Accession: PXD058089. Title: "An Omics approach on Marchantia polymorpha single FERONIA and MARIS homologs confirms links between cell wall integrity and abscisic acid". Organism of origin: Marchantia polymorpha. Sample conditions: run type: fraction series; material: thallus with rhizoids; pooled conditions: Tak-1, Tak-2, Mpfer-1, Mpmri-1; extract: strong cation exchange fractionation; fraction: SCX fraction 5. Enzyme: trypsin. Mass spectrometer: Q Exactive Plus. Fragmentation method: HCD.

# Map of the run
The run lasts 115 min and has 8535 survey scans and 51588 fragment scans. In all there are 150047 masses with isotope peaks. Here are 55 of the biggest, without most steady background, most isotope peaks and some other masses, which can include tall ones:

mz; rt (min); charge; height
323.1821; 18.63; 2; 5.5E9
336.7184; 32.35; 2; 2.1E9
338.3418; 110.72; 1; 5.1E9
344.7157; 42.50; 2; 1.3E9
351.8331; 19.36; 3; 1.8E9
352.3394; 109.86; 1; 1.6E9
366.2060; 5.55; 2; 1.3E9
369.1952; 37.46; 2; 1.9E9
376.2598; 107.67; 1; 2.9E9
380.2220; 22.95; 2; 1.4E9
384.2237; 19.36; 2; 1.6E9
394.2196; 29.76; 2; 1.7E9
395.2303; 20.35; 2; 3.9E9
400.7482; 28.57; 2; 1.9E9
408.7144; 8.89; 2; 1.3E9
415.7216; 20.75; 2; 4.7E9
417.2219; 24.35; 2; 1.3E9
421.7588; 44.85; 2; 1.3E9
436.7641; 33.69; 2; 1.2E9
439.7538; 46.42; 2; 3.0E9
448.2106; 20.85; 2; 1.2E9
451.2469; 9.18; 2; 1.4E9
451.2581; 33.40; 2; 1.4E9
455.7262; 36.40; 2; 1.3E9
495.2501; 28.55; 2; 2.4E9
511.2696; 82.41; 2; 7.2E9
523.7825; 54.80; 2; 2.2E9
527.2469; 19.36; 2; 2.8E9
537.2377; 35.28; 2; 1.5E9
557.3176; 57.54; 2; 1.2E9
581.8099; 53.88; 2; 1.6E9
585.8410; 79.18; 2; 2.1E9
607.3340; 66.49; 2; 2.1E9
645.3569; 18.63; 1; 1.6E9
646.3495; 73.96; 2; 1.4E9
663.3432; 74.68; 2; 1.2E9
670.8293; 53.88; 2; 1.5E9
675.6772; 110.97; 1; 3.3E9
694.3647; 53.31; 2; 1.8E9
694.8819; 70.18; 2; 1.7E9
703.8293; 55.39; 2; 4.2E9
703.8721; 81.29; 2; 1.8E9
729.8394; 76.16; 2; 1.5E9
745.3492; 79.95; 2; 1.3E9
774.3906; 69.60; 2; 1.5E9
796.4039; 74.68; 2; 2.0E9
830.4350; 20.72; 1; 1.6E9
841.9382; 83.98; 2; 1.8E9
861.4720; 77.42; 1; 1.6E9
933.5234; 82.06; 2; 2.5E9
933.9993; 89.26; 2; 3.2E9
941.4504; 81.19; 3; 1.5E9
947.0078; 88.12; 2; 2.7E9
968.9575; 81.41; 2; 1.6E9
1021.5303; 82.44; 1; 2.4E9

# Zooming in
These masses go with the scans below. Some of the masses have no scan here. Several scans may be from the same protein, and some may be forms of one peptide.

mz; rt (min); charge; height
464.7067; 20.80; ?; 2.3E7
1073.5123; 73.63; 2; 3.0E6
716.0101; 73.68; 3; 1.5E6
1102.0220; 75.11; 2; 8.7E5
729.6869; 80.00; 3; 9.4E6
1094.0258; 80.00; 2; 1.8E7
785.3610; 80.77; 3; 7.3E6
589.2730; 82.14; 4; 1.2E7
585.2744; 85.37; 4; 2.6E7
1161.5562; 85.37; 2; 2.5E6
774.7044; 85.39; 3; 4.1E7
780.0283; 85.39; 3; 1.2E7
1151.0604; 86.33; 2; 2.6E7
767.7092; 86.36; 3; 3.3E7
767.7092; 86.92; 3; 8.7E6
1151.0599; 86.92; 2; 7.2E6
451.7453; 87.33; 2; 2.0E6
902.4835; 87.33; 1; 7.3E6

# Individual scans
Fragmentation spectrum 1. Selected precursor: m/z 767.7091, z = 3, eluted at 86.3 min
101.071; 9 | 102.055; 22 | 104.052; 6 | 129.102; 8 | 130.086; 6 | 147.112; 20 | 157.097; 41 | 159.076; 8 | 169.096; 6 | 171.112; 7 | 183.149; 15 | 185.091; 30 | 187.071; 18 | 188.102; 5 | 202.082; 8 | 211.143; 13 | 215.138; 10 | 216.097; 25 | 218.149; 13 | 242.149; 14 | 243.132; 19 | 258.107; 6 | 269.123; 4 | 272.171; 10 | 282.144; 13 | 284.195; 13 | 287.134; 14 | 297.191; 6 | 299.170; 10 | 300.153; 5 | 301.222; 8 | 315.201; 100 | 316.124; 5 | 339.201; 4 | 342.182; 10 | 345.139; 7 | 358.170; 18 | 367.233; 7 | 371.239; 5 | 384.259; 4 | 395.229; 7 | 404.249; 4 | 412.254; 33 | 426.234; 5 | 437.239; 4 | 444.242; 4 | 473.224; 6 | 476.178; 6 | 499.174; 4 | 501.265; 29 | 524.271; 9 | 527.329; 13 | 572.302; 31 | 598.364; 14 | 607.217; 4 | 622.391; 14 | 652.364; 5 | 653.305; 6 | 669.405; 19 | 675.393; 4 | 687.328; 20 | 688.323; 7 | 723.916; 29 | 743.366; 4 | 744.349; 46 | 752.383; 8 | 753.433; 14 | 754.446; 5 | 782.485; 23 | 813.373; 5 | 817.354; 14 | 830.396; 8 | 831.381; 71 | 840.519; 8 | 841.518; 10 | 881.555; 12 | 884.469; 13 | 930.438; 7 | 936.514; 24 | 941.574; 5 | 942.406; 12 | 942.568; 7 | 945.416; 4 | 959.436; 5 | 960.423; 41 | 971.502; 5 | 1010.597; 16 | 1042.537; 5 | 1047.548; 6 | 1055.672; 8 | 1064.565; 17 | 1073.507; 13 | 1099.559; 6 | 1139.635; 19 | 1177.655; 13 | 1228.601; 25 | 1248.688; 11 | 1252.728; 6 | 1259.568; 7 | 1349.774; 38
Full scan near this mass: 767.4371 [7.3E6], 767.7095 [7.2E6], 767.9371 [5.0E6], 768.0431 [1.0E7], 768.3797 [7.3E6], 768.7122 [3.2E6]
Peak labels: 147.112 y1; 218.149 y2; 315.201 y3; 444.242 y4; 501.265 y5; 572.302 y6; 687.328 y7; 744.349 y8; 831.381 y9; 960.423 y10; 1073.507 y11; 1259.568 y13; 171.112 b2; 284.195 b3; 412.254 b4; 622.391 b6; 753.433 b7; 884.469 b8; 971.502 b9; 1042.537 b10; 1099.559 b11; 1228.601 b12; 129.102 y1-18; 130.086 y1-17; 297.191 y3-18; 426.234 y4-18; 813.373 y9-18; 942.406 y10-18; 395.229 b4-17; 384.259 a4; 159.076 int SA; 169.096 int PA; 183.149 int PI-28; 187.071 int GE; 211.143 int PI; 215.138 int EL-28; 216.097 int SAG; 242.149 int IQ; 243.132 int EL; 258.107 int AGE; 282.144 int GEL-18; 299.170 int GIQ; 300.153 int GEL; 339.201 int IQP; 342.182 int PIM; 345.139 int SAGE; 473.224 int PIMM; 101.071 imm Q; 102.055 imm E; 104.052 imm M
First choice: LGIQPIMMSAGELESGN[Deamidated]AGEPAK - 99%

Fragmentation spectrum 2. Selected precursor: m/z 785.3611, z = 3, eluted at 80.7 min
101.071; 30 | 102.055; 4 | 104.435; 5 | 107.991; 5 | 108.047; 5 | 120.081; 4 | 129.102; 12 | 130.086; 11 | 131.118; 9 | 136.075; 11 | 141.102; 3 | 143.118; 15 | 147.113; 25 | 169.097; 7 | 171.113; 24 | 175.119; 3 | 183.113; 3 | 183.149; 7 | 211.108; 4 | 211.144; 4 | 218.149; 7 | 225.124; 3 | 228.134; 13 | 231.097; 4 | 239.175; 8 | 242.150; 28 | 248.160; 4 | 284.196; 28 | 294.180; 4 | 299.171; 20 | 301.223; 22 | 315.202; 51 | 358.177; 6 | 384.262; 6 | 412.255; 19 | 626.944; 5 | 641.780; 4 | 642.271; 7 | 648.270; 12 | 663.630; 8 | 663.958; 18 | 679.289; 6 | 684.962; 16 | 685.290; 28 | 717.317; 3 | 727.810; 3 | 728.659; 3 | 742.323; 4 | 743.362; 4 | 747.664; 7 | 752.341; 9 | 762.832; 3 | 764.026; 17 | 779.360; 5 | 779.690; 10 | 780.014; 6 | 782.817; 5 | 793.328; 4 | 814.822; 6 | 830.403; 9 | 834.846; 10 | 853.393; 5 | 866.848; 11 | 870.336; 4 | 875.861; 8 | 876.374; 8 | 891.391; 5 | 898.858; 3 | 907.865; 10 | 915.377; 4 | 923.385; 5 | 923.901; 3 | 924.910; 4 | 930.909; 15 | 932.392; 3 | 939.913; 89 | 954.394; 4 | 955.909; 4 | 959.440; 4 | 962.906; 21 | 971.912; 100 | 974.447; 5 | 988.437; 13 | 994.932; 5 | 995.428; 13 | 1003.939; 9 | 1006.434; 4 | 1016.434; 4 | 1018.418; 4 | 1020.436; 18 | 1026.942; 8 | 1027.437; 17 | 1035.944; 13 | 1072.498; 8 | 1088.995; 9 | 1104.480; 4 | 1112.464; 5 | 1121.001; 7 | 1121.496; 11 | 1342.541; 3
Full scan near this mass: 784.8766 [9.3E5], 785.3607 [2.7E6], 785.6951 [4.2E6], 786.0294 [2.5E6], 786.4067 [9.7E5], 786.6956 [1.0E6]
Compared with scan 1, this peptide measures about 52.96 Da heavier. The peaks in common include scan 1's b2, b3, b4, y1, y2 and y3.
Peak labels: 147.113 y1; 218.149 y2; 315.202 y3; 743.362 y8; 830.403 y9; 959.440 y10; 727.810 y15(2+); 793.328 y16(2+); 866.848 y17(2+); 923.385 y18(2+); 971.912 y19(2+); 1035.944 y20(2+); 728.659 y21(3+); 1121.001 y22(2+); 747.664 y22(3+); 171.113 b2; 284.196 b3; 412.255 b4; 129.102 y1-18; 130.086 y1-17; 834.846 y17-64(2+); 891.391 y18-64(2+); 939.913 y19-64(2+); 962.906 y19-18(2+); 1003.939 y20-64(2+); 1026.942 y20-18(2+); 1027.437 y20-17(2+); 1088.995 y22-64(2+); 143.118 a2; 384.262 a4; 764.026 prec-64(3+); 779.360 prec-18(3+); 779.690 prec-17(3+); 299.171 int GIQ; 358.177 int PIM[Oxidation]; 101.071 imm Q; 102.055 imm E; 1121.496 y22(2+) iso1
First choice: LGIQPIM[Oxidation]MSAGELESGNAGEPAK and a calcium ion in place of two protons (+37.947 Da), position not fixed by the fragments - 70% / LGIQPIMM[Oxidation]SAGELESGNAGEPAK, carrying a calcium ion in place of two protons (+37.947 Da) at an undetermined site - 20%

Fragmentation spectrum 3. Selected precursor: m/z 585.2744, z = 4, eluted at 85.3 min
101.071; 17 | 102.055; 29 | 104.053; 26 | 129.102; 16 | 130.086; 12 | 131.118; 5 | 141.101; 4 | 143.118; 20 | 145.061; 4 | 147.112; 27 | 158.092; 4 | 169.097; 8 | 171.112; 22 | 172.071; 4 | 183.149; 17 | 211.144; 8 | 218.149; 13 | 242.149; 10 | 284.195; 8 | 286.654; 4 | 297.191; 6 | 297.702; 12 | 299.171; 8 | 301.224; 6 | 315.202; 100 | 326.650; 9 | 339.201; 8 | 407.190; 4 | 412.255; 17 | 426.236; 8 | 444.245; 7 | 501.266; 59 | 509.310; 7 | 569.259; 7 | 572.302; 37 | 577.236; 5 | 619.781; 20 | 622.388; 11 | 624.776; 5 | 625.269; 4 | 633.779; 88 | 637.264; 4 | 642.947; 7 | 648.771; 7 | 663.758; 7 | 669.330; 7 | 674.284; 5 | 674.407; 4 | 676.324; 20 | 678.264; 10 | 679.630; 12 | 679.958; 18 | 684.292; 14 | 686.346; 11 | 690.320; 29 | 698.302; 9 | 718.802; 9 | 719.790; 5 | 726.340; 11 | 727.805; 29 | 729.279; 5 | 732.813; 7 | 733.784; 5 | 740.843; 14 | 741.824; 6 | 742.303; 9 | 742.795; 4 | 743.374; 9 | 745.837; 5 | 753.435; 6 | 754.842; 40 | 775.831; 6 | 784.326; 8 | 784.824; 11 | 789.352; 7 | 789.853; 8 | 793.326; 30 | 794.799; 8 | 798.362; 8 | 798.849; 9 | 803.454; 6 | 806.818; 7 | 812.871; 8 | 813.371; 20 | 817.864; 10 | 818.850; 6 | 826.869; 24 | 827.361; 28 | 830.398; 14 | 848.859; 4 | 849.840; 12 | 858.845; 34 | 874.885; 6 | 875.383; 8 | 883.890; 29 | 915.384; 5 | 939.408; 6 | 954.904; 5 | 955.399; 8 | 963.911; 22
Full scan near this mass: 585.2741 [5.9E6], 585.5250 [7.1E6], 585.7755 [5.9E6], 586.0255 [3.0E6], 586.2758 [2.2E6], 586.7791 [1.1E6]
Relative to scan 1, the neutral mass is about 36.96 Da heavier. Recurring here: that scan's b6, b7, y1, y2, y3, y4, y5 and y6.
Peak labels: 147.112 y1; 218.149 y2; 315.202 y3; 444.245 y4; 501.266 y5; 572.302 y6; 286.654 y6(2+); 686.346 y7; 743.374 y8; 830.398 y9; 648.771 y13(2+); 684.292 y14(2+); 727.805 y15(2+); 793.326 y16(2+); 858.845 y17(2+); 915.384 y18(2+); 963.911 y19(2+); 171.112 b2; 284.195 b3; 412.255 b4; 509.310 b5; 622.388 b6; 753.435 b7; 129.102 y1-18; 130.086 y1-17; 297.191 y3-18; 426.236 y4-18; 726.340 y8-17; 813.371 y9-17; 407.190 y9-17(2+); 718.802 y15-18(2+); 784.326 y16-18(2+); 849.840 y17-18(2+); 954.904 y19-18(2+); 955.399 y19-17(2+); 143.118 a2; 141.101 int PA-28; 145.061 int SG; 169.097 int PA; 172.071 int GN; 183.149 int PI-28; 211.144 int PI; 242.149 int IQ; 299.171 int GIQ; 339.201 int IQP; 101.071 imm Q; 102.055 imm E; 104.053 imm M; 784.824 y16-18(2+) iso1
First choice: LGIQPIMMSAGELESGNAGEPAK + a calcium ion in place of two protons (+37.947 Da) (site open) - 90%

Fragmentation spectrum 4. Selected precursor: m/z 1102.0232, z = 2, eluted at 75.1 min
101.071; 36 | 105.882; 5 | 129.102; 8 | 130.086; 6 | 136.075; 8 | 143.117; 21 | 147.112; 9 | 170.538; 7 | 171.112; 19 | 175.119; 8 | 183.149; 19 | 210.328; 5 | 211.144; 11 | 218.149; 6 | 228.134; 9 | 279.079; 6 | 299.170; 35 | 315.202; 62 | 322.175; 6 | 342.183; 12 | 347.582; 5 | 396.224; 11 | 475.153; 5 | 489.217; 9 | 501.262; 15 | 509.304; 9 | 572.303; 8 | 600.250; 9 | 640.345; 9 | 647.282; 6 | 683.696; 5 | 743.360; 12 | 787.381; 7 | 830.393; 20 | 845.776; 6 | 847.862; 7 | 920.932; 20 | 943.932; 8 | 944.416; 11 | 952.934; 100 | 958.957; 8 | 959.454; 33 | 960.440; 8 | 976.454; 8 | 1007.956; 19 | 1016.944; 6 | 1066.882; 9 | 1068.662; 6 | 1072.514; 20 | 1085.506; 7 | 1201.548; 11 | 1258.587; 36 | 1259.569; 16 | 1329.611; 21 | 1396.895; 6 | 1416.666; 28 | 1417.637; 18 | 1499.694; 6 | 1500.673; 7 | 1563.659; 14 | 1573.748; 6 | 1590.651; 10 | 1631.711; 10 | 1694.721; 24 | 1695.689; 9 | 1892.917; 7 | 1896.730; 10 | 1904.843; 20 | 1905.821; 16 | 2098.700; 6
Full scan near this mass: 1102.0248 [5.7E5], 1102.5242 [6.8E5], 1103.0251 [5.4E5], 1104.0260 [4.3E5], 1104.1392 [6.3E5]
Relative to scan 1, this peptide measures about 98.07 Da lighter. Shared peaks include that scan's y1, y2, y3, y5 and y6.
Peak labels: 147.112 y1; 218.149 y2; 315.202 y3; 501.262 y5; 572.303 y6; 743.360 y8; 830.393 y9; 959.454 y10; 1072.514 y11; 1201.548 y12; 1258.587 y13; 1329.611 y14; 1416.666 y15; 1563.659 y16; 1694.721 y17; 847.862 y17(2+); 1904.843 y19; 952.934 y19(2+); 1016.944 y20(2+); 171.112 b2; 299.170 b3; 396.224 b4; 509.304 b5; 640.345 b6; 787.381 b7; 1631.711 b16; 129.102 y1-18; 130.086 y1-17; 920.932 y19-64(2+); 943.932 y19-18(2+); 944.416 y19-17(2+); 1007.956 y20-18(2+); 1499.694 b15-18; 1500.673 b15-17; 143.117 a2; 183.149 int PI-28; 211.144 int PI; 279.079 int MM[Oxidation]; 342.183 int PIM; 489.217 int PIMM[Oxidation]; 647.282 int PIMM[Oxidation]SA; 101.071 imm Q
First choice: GIQPIMM[Oxidation]SAGELESGNAGEPAK - 98%

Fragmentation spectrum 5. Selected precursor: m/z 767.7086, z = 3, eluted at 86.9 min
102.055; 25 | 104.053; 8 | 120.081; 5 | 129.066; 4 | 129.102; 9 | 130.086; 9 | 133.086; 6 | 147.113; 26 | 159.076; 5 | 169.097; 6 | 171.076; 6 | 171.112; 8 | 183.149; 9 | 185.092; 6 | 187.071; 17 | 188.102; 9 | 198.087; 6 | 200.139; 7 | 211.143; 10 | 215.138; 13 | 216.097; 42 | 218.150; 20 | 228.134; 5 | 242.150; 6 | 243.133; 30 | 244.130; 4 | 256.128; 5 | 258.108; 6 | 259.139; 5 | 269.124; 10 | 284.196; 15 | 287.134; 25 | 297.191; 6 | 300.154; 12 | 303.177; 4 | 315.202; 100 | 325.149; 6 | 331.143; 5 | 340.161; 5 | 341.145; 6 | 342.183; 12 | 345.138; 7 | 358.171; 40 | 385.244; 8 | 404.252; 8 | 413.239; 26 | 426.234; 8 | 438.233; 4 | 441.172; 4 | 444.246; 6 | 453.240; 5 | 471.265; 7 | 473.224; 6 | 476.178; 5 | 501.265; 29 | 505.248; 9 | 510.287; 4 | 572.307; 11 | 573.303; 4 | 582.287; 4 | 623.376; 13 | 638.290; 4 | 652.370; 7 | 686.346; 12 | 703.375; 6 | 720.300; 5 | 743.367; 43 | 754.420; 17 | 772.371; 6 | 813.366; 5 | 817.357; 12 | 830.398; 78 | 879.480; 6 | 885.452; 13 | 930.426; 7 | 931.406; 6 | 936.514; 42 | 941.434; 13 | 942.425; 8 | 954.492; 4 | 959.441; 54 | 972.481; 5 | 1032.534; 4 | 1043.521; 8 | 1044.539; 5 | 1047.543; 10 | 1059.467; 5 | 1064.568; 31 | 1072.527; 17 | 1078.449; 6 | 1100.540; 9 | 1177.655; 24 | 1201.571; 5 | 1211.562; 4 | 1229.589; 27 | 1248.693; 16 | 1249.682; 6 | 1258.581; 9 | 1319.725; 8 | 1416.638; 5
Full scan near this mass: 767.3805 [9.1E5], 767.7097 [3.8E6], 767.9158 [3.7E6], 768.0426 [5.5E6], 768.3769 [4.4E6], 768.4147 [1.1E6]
Same precursor as scan 1. A modification may sit on another residue here, which would move the fragments between the two sites. Shared peaks include scan 1's b2, b3, y1, y2, y3, y4, y5 and y6.
Peak labels: 147.113 y1; 218.150 y2; 315.202 y3; 444.246 y4; 501.265 y5; 572.307 y6; 686.346 y7; 743.367 y8; 830.398 y9; 959.441 y10; 1072.527 y11; 1201.571 y12; 1258.581 y13; 171.112 b2; 284.196 b3; 413.239 b4; 510.287 b5; 623.376 b6; 754.420 b7; 885.452 b8; 972.481 b9; 1043.521 b10; 1100.540 b11; 1229.589 b12; 129.102 y1-18; 130.086 y1-17; 200.139 y2-18; 297.191 y3-18; 426.234 y4-18; 813.366 y9-17; 941.434 y10-18; 942.425 y10-17; 1211.562 b12-18; 385.244 a4; 129.066 int AG; 159.076 int SA; 169.097 int PA; 183.149 int PI-28; 187.071 int GE; 198.087 int SAG-18; 211.143 int PI; 215.138 int IQ[Deamidated]-28; 216.097 int SAG; 243.133 int IQ[Deamidated]; 258.108 int AGE; 300.154 int GIQ[Deamidated]; 342.183 int PIM; 345.138 int SAGE; 473.224 int PIMM; 102.055 imm E; 104.053 imm M
First choice: LGIQ[Deamidated]PIMMSAGELESGNAGEPAK - 99%

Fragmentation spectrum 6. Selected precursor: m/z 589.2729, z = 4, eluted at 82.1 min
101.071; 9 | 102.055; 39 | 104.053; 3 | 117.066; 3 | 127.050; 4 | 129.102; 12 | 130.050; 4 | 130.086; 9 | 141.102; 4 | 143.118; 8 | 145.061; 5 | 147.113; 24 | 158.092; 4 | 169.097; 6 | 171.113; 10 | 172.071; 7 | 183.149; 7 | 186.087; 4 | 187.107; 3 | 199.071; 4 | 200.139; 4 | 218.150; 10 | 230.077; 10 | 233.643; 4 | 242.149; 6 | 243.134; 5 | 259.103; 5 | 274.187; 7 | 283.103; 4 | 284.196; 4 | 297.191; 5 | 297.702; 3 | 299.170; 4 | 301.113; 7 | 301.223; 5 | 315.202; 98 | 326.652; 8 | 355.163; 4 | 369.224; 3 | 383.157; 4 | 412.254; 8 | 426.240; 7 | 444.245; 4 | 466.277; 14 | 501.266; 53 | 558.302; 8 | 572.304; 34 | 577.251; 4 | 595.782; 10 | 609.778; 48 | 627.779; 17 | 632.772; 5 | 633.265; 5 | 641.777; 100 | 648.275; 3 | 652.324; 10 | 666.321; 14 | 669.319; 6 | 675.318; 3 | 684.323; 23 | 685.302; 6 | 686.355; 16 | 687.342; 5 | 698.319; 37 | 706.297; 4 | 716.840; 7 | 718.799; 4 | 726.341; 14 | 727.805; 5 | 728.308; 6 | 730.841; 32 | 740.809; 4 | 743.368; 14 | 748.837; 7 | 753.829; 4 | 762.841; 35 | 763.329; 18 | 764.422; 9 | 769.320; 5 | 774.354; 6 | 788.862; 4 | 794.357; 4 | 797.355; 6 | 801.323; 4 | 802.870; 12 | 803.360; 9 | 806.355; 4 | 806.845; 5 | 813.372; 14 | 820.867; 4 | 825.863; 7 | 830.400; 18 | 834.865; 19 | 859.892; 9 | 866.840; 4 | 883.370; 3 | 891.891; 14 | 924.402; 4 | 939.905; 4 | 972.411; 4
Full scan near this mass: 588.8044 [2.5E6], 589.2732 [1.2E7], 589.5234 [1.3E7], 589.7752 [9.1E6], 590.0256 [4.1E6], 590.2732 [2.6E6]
Relative to scan 3, the neutral mass is about 15.99 Da heavier. The peaks in common include that scan's y2, y3, y4, y5, y6, y8, y9 and y15(2+). Shifted by that mass, divided by the ion's charge: that scan's y16(2+) to 801.323, y17(2+) to 866.840.
Peak labels: 147.113 y1; 218.150 y2; 315.202 y3; 444.245 y4; 501.266 y5; 572.304 y6; 743.368 y8; 830.400 y9; 727.805 y15(2+); 801.323 y16(2+); 866.840 y17(2+); 171.113 b2; 284.196 b3; 412.254 b4; 129.102 y1-18; 130.086 y1-17; 200.139 y2-18; 297.191 y3-18; 669.319 y7-17; 726.341 y8-17; 813.372 y9-17; 718.799 y15-18(2+); 769.320 y16-64(2+); 143.118 a2; 259.103 int SGN; 299.170 int GIQ; 355.163 int AGEP; 101.071 imm Q; 102.055 imm E; 104.053 imm M; 728.308 y15(2+) iso1
First choice: LGIQPIMM[Oxidation]SAGELESGNAGEPAK with a calcium ion in place of two protons (+37.947 Da) (unlocalised) - 75% / LGIQPIM[Oxidation]MSAGELESGNAGEPAK + a calcium ion in place of two protons (+37.947 Da) (site open) - 15%

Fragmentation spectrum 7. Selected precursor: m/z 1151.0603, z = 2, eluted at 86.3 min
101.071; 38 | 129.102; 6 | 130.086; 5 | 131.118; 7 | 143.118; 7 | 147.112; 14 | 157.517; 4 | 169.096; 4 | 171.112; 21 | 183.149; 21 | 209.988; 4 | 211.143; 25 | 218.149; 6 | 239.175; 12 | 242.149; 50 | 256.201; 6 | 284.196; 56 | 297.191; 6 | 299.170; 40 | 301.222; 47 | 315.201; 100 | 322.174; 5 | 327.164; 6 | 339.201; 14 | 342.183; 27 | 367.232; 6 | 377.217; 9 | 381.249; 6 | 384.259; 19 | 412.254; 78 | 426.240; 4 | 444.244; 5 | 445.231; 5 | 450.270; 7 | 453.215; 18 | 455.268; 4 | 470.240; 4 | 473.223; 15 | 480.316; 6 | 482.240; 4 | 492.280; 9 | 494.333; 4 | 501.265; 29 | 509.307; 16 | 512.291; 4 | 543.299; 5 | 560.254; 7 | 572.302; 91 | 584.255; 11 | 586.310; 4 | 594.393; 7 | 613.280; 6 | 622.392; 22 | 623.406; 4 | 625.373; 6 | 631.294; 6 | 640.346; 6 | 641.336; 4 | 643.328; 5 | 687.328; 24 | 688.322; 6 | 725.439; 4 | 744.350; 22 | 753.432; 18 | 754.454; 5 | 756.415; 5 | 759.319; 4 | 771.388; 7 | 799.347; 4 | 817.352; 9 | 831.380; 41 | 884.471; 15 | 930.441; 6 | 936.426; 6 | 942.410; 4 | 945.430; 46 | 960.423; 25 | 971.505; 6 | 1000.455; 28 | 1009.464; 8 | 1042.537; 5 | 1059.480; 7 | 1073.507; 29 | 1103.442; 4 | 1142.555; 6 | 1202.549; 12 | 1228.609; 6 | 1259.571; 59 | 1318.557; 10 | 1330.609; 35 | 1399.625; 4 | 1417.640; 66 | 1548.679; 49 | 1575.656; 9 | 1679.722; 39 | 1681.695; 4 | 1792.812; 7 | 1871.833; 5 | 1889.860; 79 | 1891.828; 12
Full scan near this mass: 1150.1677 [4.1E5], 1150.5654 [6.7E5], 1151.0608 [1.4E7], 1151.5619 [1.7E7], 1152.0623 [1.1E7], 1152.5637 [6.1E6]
Same neutral mass as scan 1, in a different charge state and at about the same time. Shared peaks include that scan's y5, y6, y7, y8, y9, y10, y11 and y13.
Peak labels: 147.112 y1; 218.149 y2; 315.201 y3; 444.244 y4; 501.265 y5; 572.302 y6; 687.328 y7; 744.350 y8; 831.380 y9; 960.423 y10; 1073.507 y11; 1202.549 y12; 1259.571 y13; 1330.609 y14; 1417.640 y15; 1548.679 y16; 1679.722 y17; 1792.812 y18; 1889.860 y19; 945.430 y19(2+); 1009.464 y20(2+); 171.112 b2; 284.196 b3; 412.254 b4; 509.307 b5; 622.392 b6; 753.432 b7; 884.471 b8; 971.505 b9; 1042.537 b10; 1228.609 b12; 129.102 y1-18; 130.086 y1-17; 297.191 y3-18; 942.410 y10-18; 1399.625 y15-18; 1871.833 y19-18; 936.426 y19-18(2+); 1000.455 y20-18(2+); 492.280 b5-17; 143.118 a2; 256.201 a3; 384.259 a4; 594.393 a6; 725.439 a7; 169.096 int PA; 183.149 int PI-28; 211.143 int PI; 242.149 int IQ; 299.170 int GIQ; 339.201 int IQP; 342.183 int PIM; 470.240 int QPIM; 473.223 int PIMM; 560.254 int PIMMS; 631.294 int PIMMSA; 101.071 imm Q
First choice: LGIQPIMMSAGELESGN[Deamidated]AGEPAK - 99%

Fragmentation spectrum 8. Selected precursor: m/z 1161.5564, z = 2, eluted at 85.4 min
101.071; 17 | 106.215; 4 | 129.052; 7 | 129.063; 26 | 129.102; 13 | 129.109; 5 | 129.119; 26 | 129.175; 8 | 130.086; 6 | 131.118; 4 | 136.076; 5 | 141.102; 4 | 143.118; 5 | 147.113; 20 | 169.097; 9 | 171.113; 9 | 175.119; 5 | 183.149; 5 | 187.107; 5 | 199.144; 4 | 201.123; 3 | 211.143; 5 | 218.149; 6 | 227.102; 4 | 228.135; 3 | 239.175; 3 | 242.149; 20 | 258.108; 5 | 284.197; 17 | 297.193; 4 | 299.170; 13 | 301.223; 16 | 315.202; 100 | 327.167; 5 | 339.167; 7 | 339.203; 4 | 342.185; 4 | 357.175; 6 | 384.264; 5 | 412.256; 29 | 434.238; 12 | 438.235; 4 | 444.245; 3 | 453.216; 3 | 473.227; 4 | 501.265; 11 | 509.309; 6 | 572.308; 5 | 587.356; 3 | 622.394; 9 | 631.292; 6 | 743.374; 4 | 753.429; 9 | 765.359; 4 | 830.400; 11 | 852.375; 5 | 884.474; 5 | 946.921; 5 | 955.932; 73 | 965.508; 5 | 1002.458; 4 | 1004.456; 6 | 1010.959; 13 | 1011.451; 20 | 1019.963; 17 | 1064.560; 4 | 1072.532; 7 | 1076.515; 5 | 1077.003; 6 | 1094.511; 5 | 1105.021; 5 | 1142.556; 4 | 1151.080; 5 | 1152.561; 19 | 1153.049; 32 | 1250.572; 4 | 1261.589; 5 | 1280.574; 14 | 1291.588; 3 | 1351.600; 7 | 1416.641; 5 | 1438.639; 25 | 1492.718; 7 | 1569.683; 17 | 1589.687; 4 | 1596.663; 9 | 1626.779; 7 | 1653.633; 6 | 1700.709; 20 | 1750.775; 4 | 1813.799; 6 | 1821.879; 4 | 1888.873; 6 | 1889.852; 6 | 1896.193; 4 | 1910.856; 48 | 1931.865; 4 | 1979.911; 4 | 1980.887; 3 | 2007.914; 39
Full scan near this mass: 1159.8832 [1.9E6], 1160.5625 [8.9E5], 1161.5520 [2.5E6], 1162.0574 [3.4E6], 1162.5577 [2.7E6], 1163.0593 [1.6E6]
Against scan 3, this peptide measures about 15.97 Da lighter. The peaks in common include that scan's y1, y2, y3, y4, y5, y6, y8 and y9. Shifted by that mass, divided by the ion's charge: that scan's y19(2+) to 955.932.
Peak labels: 147.113 y1; 218.149 y2; 315.202 y3; 444.245 y4; 501.265 y5; 572.308 y6; 743.374 y8; 830.400 y9; 1072.532 y11; 1280.574 y13; 1351.600 y14; 1438.639 y15; 1569.683 y16; 1700.709 y17; 1813.799 y18; 1910.856 y19; 955.932 y19(2+); 1019.963 y20(2+); 1076.515 y21(2+); 1105.021 y22(2+); 171.113 b2; 284.197 b3; 412.256 b4; 509.309 b5; 622.394 b6; 753.429 b7; 884.474 b8; 1250.572 b12; 1492.718 b14; 2007.914 b20; 129.102 y1-18; 130.086 y1-17; 201.123 y2-17; 297.193 y3-18; 946.921 y19-18(2+); 1010.959 y20-18(2+); 1011.451 y20-17(2+); 143.118 a2; 1979.911 a20; 1152.561 prec-18(2+); 1153.049 prec-17(2+); 141.102 int PA-28; 169.097 int PA; 183.149 int PI-28; 211.143 int PI; 227.102 int EP; 242.149 int IQ; 258.108 int AGE; 299.170 int GIQ; 339.203 int IQP; 342.185 int PIM; 473.227 int PIMM; 631.292 int PIMMSA; 101.071 imm Q
First choice: LGIQPIMMSAGELESGNAGEPAK with a sodium ion in place of a proton (+21.982 Da); the site is not settled - 90%

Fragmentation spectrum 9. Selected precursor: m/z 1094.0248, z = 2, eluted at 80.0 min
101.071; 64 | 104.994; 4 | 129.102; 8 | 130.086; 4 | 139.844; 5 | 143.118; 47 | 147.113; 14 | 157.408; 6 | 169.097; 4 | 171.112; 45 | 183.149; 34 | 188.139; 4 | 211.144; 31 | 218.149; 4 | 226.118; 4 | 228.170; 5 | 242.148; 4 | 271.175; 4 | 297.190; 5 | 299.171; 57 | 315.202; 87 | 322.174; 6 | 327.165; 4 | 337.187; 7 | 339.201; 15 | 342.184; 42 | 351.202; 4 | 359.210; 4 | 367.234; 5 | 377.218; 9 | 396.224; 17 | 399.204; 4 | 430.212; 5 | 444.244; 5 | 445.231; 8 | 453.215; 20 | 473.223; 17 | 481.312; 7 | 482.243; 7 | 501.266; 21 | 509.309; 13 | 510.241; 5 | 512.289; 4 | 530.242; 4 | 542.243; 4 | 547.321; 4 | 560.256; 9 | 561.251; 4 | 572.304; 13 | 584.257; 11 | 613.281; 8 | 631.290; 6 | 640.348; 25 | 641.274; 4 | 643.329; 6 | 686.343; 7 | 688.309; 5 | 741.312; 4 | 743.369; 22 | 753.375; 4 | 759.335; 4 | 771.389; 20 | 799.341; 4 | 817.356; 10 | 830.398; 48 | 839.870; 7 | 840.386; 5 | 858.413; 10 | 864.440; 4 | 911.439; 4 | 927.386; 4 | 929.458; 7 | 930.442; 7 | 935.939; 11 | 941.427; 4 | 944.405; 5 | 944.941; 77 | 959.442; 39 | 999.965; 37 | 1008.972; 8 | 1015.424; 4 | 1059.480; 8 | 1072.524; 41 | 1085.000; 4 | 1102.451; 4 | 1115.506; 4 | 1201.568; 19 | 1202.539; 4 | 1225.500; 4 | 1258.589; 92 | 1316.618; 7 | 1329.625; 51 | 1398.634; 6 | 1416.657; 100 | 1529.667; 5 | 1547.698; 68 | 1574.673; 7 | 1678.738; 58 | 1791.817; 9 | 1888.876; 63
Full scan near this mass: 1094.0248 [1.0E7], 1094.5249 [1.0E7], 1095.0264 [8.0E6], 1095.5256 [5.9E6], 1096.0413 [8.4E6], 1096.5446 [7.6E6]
Relative to scan 4, the neutral mass is about 16.00 Da lighter. The peaks in common include scan 4's y8, y9, y10, y11, y12, y13, y14 and y15. Shifted by that mass, divided by the ion's charge: that scan's b7 to 771.389, y17 to 1678.738, y17(2+) to 839.870, y19 to 1888.876, y19(2+) to 944.941.
Peak labels: 147.113 y1; 218.149 y2; 315.202 y3; 444.244 y4; 501.266 y5; 572.304 y6; 686.343 y7; 743.369 y8; 830.398 y9; 959.442 y10; 1072.524 y11; 1201.568 y12; 1258.589 y13; 1329.625 y14; 1416.657 y15; 1547.698 y16; 1678.738 y17; 839.870 y17(2+); 1791.817 y18; 1888.876 y19; 944.941 y19(2+); 1008.972 y20(2+); 171.112 b2; 299.171 b3; 396.224 b4; 509.309 b5; 640.348 b6; 771.389 b7; 858.413 b8; 929.458 b9; 129.102 y1-18; 130.086 y1-17; 297.190 y3-18; 941.427 y10-18; 935.939 y19-18(2+); 999.965 y20-18(2+); 753.375 b7-18; 911.439 b9-18; 143.118 a2; 271.175 a3; 481.312 a5; 169.097 int PA; 183.149 int PI-28; 211.144 int PI; 226.118 int QP; 242.148 int IQ; 339.201 int IQP; 342.184 int PIM; 473.223 int PIMM; 560.256 int PIMMS; 631.290 int PIMMSA; 101.071 imm Q
First choice: GIQPIMMSAGELESGNAGEPAK - 99%

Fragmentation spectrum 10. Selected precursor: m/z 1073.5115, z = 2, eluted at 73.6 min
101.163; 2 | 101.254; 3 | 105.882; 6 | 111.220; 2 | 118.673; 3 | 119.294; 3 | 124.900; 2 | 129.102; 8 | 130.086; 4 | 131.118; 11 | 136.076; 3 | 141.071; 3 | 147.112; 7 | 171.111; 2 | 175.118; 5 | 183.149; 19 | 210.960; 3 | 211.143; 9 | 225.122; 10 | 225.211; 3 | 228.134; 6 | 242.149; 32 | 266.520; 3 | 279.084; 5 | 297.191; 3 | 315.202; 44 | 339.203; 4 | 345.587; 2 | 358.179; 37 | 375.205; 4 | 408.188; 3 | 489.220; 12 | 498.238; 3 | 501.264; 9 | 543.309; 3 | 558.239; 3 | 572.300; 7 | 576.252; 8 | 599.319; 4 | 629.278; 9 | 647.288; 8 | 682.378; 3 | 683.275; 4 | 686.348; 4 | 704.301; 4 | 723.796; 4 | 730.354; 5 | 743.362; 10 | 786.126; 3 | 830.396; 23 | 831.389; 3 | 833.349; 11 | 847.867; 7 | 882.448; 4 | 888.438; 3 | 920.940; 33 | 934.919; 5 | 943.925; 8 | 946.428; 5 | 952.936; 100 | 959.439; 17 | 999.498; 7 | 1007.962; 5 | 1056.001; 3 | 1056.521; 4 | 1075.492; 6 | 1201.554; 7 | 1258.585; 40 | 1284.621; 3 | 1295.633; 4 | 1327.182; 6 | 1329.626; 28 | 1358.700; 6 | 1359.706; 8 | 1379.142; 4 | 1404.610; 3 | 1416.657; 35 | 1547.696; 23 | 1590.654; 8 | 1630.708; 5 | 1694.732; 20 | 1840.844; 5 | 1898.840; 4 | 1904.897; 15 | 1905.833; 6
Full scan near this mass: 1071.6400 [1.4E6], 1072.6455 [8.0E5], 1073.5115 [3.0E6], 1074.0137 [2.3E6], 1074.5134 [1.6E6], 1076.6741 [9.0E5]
Relative to scan 4, this peptide measures about 57.02 Da lighter. The peaks in common include that scan's y10, y12, y13, y14, y15, y17, y17(2+) and y19(2+). Moved by the same mass: that scan's b3 to 242.149 (b2 here), b4 to 339.203 (b3 here), b7 to 730.354 (b6 here).
Peak labels: 147.112 y1; 315.202 y3; 501.264 y5; 572.300 y6; 686.348 y7; 743.362 y8; 830.396 y9; 959.439 y10; 1201.554 y12; 1258.585 y13; 1329.626 y14; 1416.657 y15; 1547.696 y16; 1694.732 y17; 847.867 y17(2+); 952.936 y19(2+); 242.149 b2; 339.203 b3; 599.319 b5; 730.354 b6; 888.438 b8; 129.102 y1-18; 130.086 y1-17; 297.191 y3-18; 920.940 y19-64(2+); 943.925 y19-18(2+); 1007.962 y20-18(2+); 225.122 b2-17; 183.149 int PI-28; 211.143 int PI; 279.084 int M[Oxidation]M; 358.179 int PIM[Oxidation]; 489.220 int PIM[Oxidation]M; 576.252 int PIM[Oxidation]MS; 647.288 int PIM[Oxidation]MSA
First choice: IQPIM[Oxidation]MSAGELESGNAGEPAK - 99%

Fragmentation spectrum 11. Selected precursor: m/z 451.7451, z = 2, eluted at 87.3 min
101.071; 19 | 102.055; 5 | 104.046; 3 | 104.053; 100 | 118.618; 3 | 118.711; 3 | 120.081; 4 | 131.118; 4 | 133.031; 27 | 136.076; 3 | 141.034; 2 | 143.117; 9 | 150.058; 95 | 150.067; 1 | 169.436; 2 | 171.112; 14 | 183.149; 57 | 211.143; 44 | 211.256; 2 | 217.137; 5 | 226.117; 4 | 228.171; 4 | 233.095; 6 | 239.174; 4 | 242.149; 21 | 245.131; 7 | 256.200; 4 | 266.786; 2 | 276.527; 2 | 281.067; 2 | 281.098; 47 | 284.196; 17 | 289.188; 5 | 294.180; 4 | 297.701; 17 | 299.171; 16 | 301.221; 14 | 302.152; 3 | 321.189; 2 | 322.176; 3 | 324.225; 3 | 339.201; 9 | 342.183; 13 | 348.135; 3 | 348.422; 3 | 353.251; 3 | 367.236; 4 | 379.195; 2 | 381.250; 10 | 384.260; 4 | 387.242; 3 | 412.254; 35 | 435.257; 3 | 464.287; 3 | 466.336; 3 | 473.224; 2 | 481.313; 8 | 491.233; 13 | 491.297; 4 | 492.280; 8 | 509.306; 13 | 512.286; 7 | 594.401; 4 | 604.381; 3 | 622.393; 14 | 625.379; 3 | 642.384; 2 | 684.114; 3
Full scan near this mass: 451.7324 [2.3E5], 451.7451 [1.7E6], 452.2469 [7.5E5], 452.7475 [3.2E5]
Compared with scan 1, this peptide measures about 1398.63 Da lighter. Shared peaks include that scan's b2, b3, b4 and b6.
Peak labels: 150.058 y1; 281.098 y2; 491.233 y4; 171.112 b2; 284.196 b3; 412.254 b4; 509.306 b5; 622.393 b6; 473.224 y4-18; 491.297 b5-18; 492.280 b5-17; 604.381 b6-18; 143.117 a2; 256.200 a3; 384.260 a4; 481.313 a5; 183.149 int PI-28; 211.143 int PI; 217.137 int IM-28; 226.117 int QP; 242.149 int IQ; 245.131 int IM; 299.171 int GIQ; 339.201 int IQP; 342.183 int PIM; 101.071 imm Q; 104.053 imm M
First choice: LGIQPIMM - 99%

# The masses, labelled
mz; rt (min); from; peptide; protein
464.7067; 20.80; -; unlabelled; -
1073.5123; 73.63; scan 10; IQPIM[Oxidation]MSAGELESGNAGEPAK; Ribulose bisphosphate carboxylase/oxygenase activase, chloroplastic (A0A176WIP6)
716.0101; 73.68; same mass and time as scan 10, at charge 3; IQPIM[Oxidation]MSAGELESGNAGEPAK; Ribulose bisphosphate carboxylase/oxygenase activase, chloroplastic (A0A176WIP6)
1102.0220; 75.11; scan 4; GIQPIMM[Oxidation]SAGELESGNAGEPAK; Ribulose bisphosphate carboxylase/oxygenase activase, chloroplastic (A0A176WIP6)
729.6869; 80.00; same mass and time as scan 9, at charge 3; GIQPIMMSAGELESGNAGEPAK; Ribulose bisphosphate carboxylase/oxygenase activase, chloroplastic (A0A176WIP6)
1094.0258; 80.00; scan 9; GIQPIMMSAGELESGNAGEPAK; Ribulose bisphosphate carboxylase/oxygenase activase, chloroplastic (A0A176WIP6)
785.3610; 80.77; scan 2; LGIQPIM[Oxidation]MSAGELESGNAGEPAK with a calcium ion in place of two protons (+37.947 Da); the site is not settled (site uncertain); Ribulose bisphosphate carboxylase/oxygenase activase, chloroplastic (A0A176WIP6)
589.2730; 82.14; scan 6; LGIQPIMM[Oxidation]SAGELESGNAGEPAK plus a calcium ion in place of two protons (+37.947 Da), site not determined (site uncertain); Ribulose bisphosphate carboxylase/oxygenase activase, chloroplastic (A0A176WIP6)
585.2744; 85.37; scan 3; LGIQPIMMSAGELESGNAGEPAK plus a calcium ion in place of two protons (+37.947 Da), site not determined; Ribulose bisphosphate carboxylase/oxygenase activase, chloroplastic (A0A176WIP6)
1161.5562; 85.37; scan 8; LGIQPIMMSAGELESGNAGEPAK and a sodium ion in place of a proton (+21.982 Da), position not fixed by the fragments; Ribulose bisphosphate carboxylase/oxygenase activase, chloroplastic (A0A176WIP6)
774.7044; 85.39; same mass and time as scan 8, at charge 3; LGIQPIMMSAGELESGNAGEPAK plus a sodium ion in place of a proton (+21.982 Da), site not determined; Ribulose bisphosphate carboxylase/oxygenase activase, chloroplastic (A0A176WIP6)
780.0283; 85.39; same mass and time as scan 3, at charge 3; LGIQPIMMSAGELESGNAGEPAK plus a calcium ion in place of two protons (+37.947 Da), site not determined; Ribulose bisphosphate carboxylase/oxygenase activase, chloroplastic (A0A176WIP6)
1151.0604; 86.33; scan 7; LGIQPIMMSAGELESGN[Deamidated]AGEPAK; Ribulose bisphosphate carboxylase/oxygenase activase, chloroplastic (A0A176WIP6)
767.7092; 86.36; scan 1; LGIQPIMMSAGELESGN[Deamidated]AGEPAK; Ribulose bisphosphate carboxylase/oxygenase activase, chloroplastic (A0A176WIP6)
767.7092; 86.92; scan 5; LGIQ[Deamidated]PIMMSAGELESGNAGEPAK; Ribulose bisphosphate carboxylase/oxygenase activase, chloroplastic (A0A176WIP6)
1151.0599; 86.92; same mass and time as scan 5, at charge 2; LGIQ[Deamidated]PIMMSAGELESGNAGEPAK; Ribulose bisphosphate carboxylase/oxygenase activase, chloroplastic (A0A176WIP6)
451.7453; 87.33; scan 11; LGIQPIMM; Ribulose bisphosphate carboxylase/oxygenase activase, chloroplastic (A0A176WIP6)
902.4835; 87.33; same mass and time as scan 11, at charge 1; LGIQPIMM; Ribulose bisphosphate carboxylase/oxygenase activase, chloroplastic (A0A176WIP6)

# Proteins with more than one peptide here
- Scans 1, 2, 3, 4, 5, 6, 7, 8, 9, 10 and 11: 4 peptides of Ribulose bisphosphate carboxylase/oxygenase activase, chloroplastic (AXG93_3242s1460, A0A176WIP6). These scans cover residues 182-204 of its 479 residues.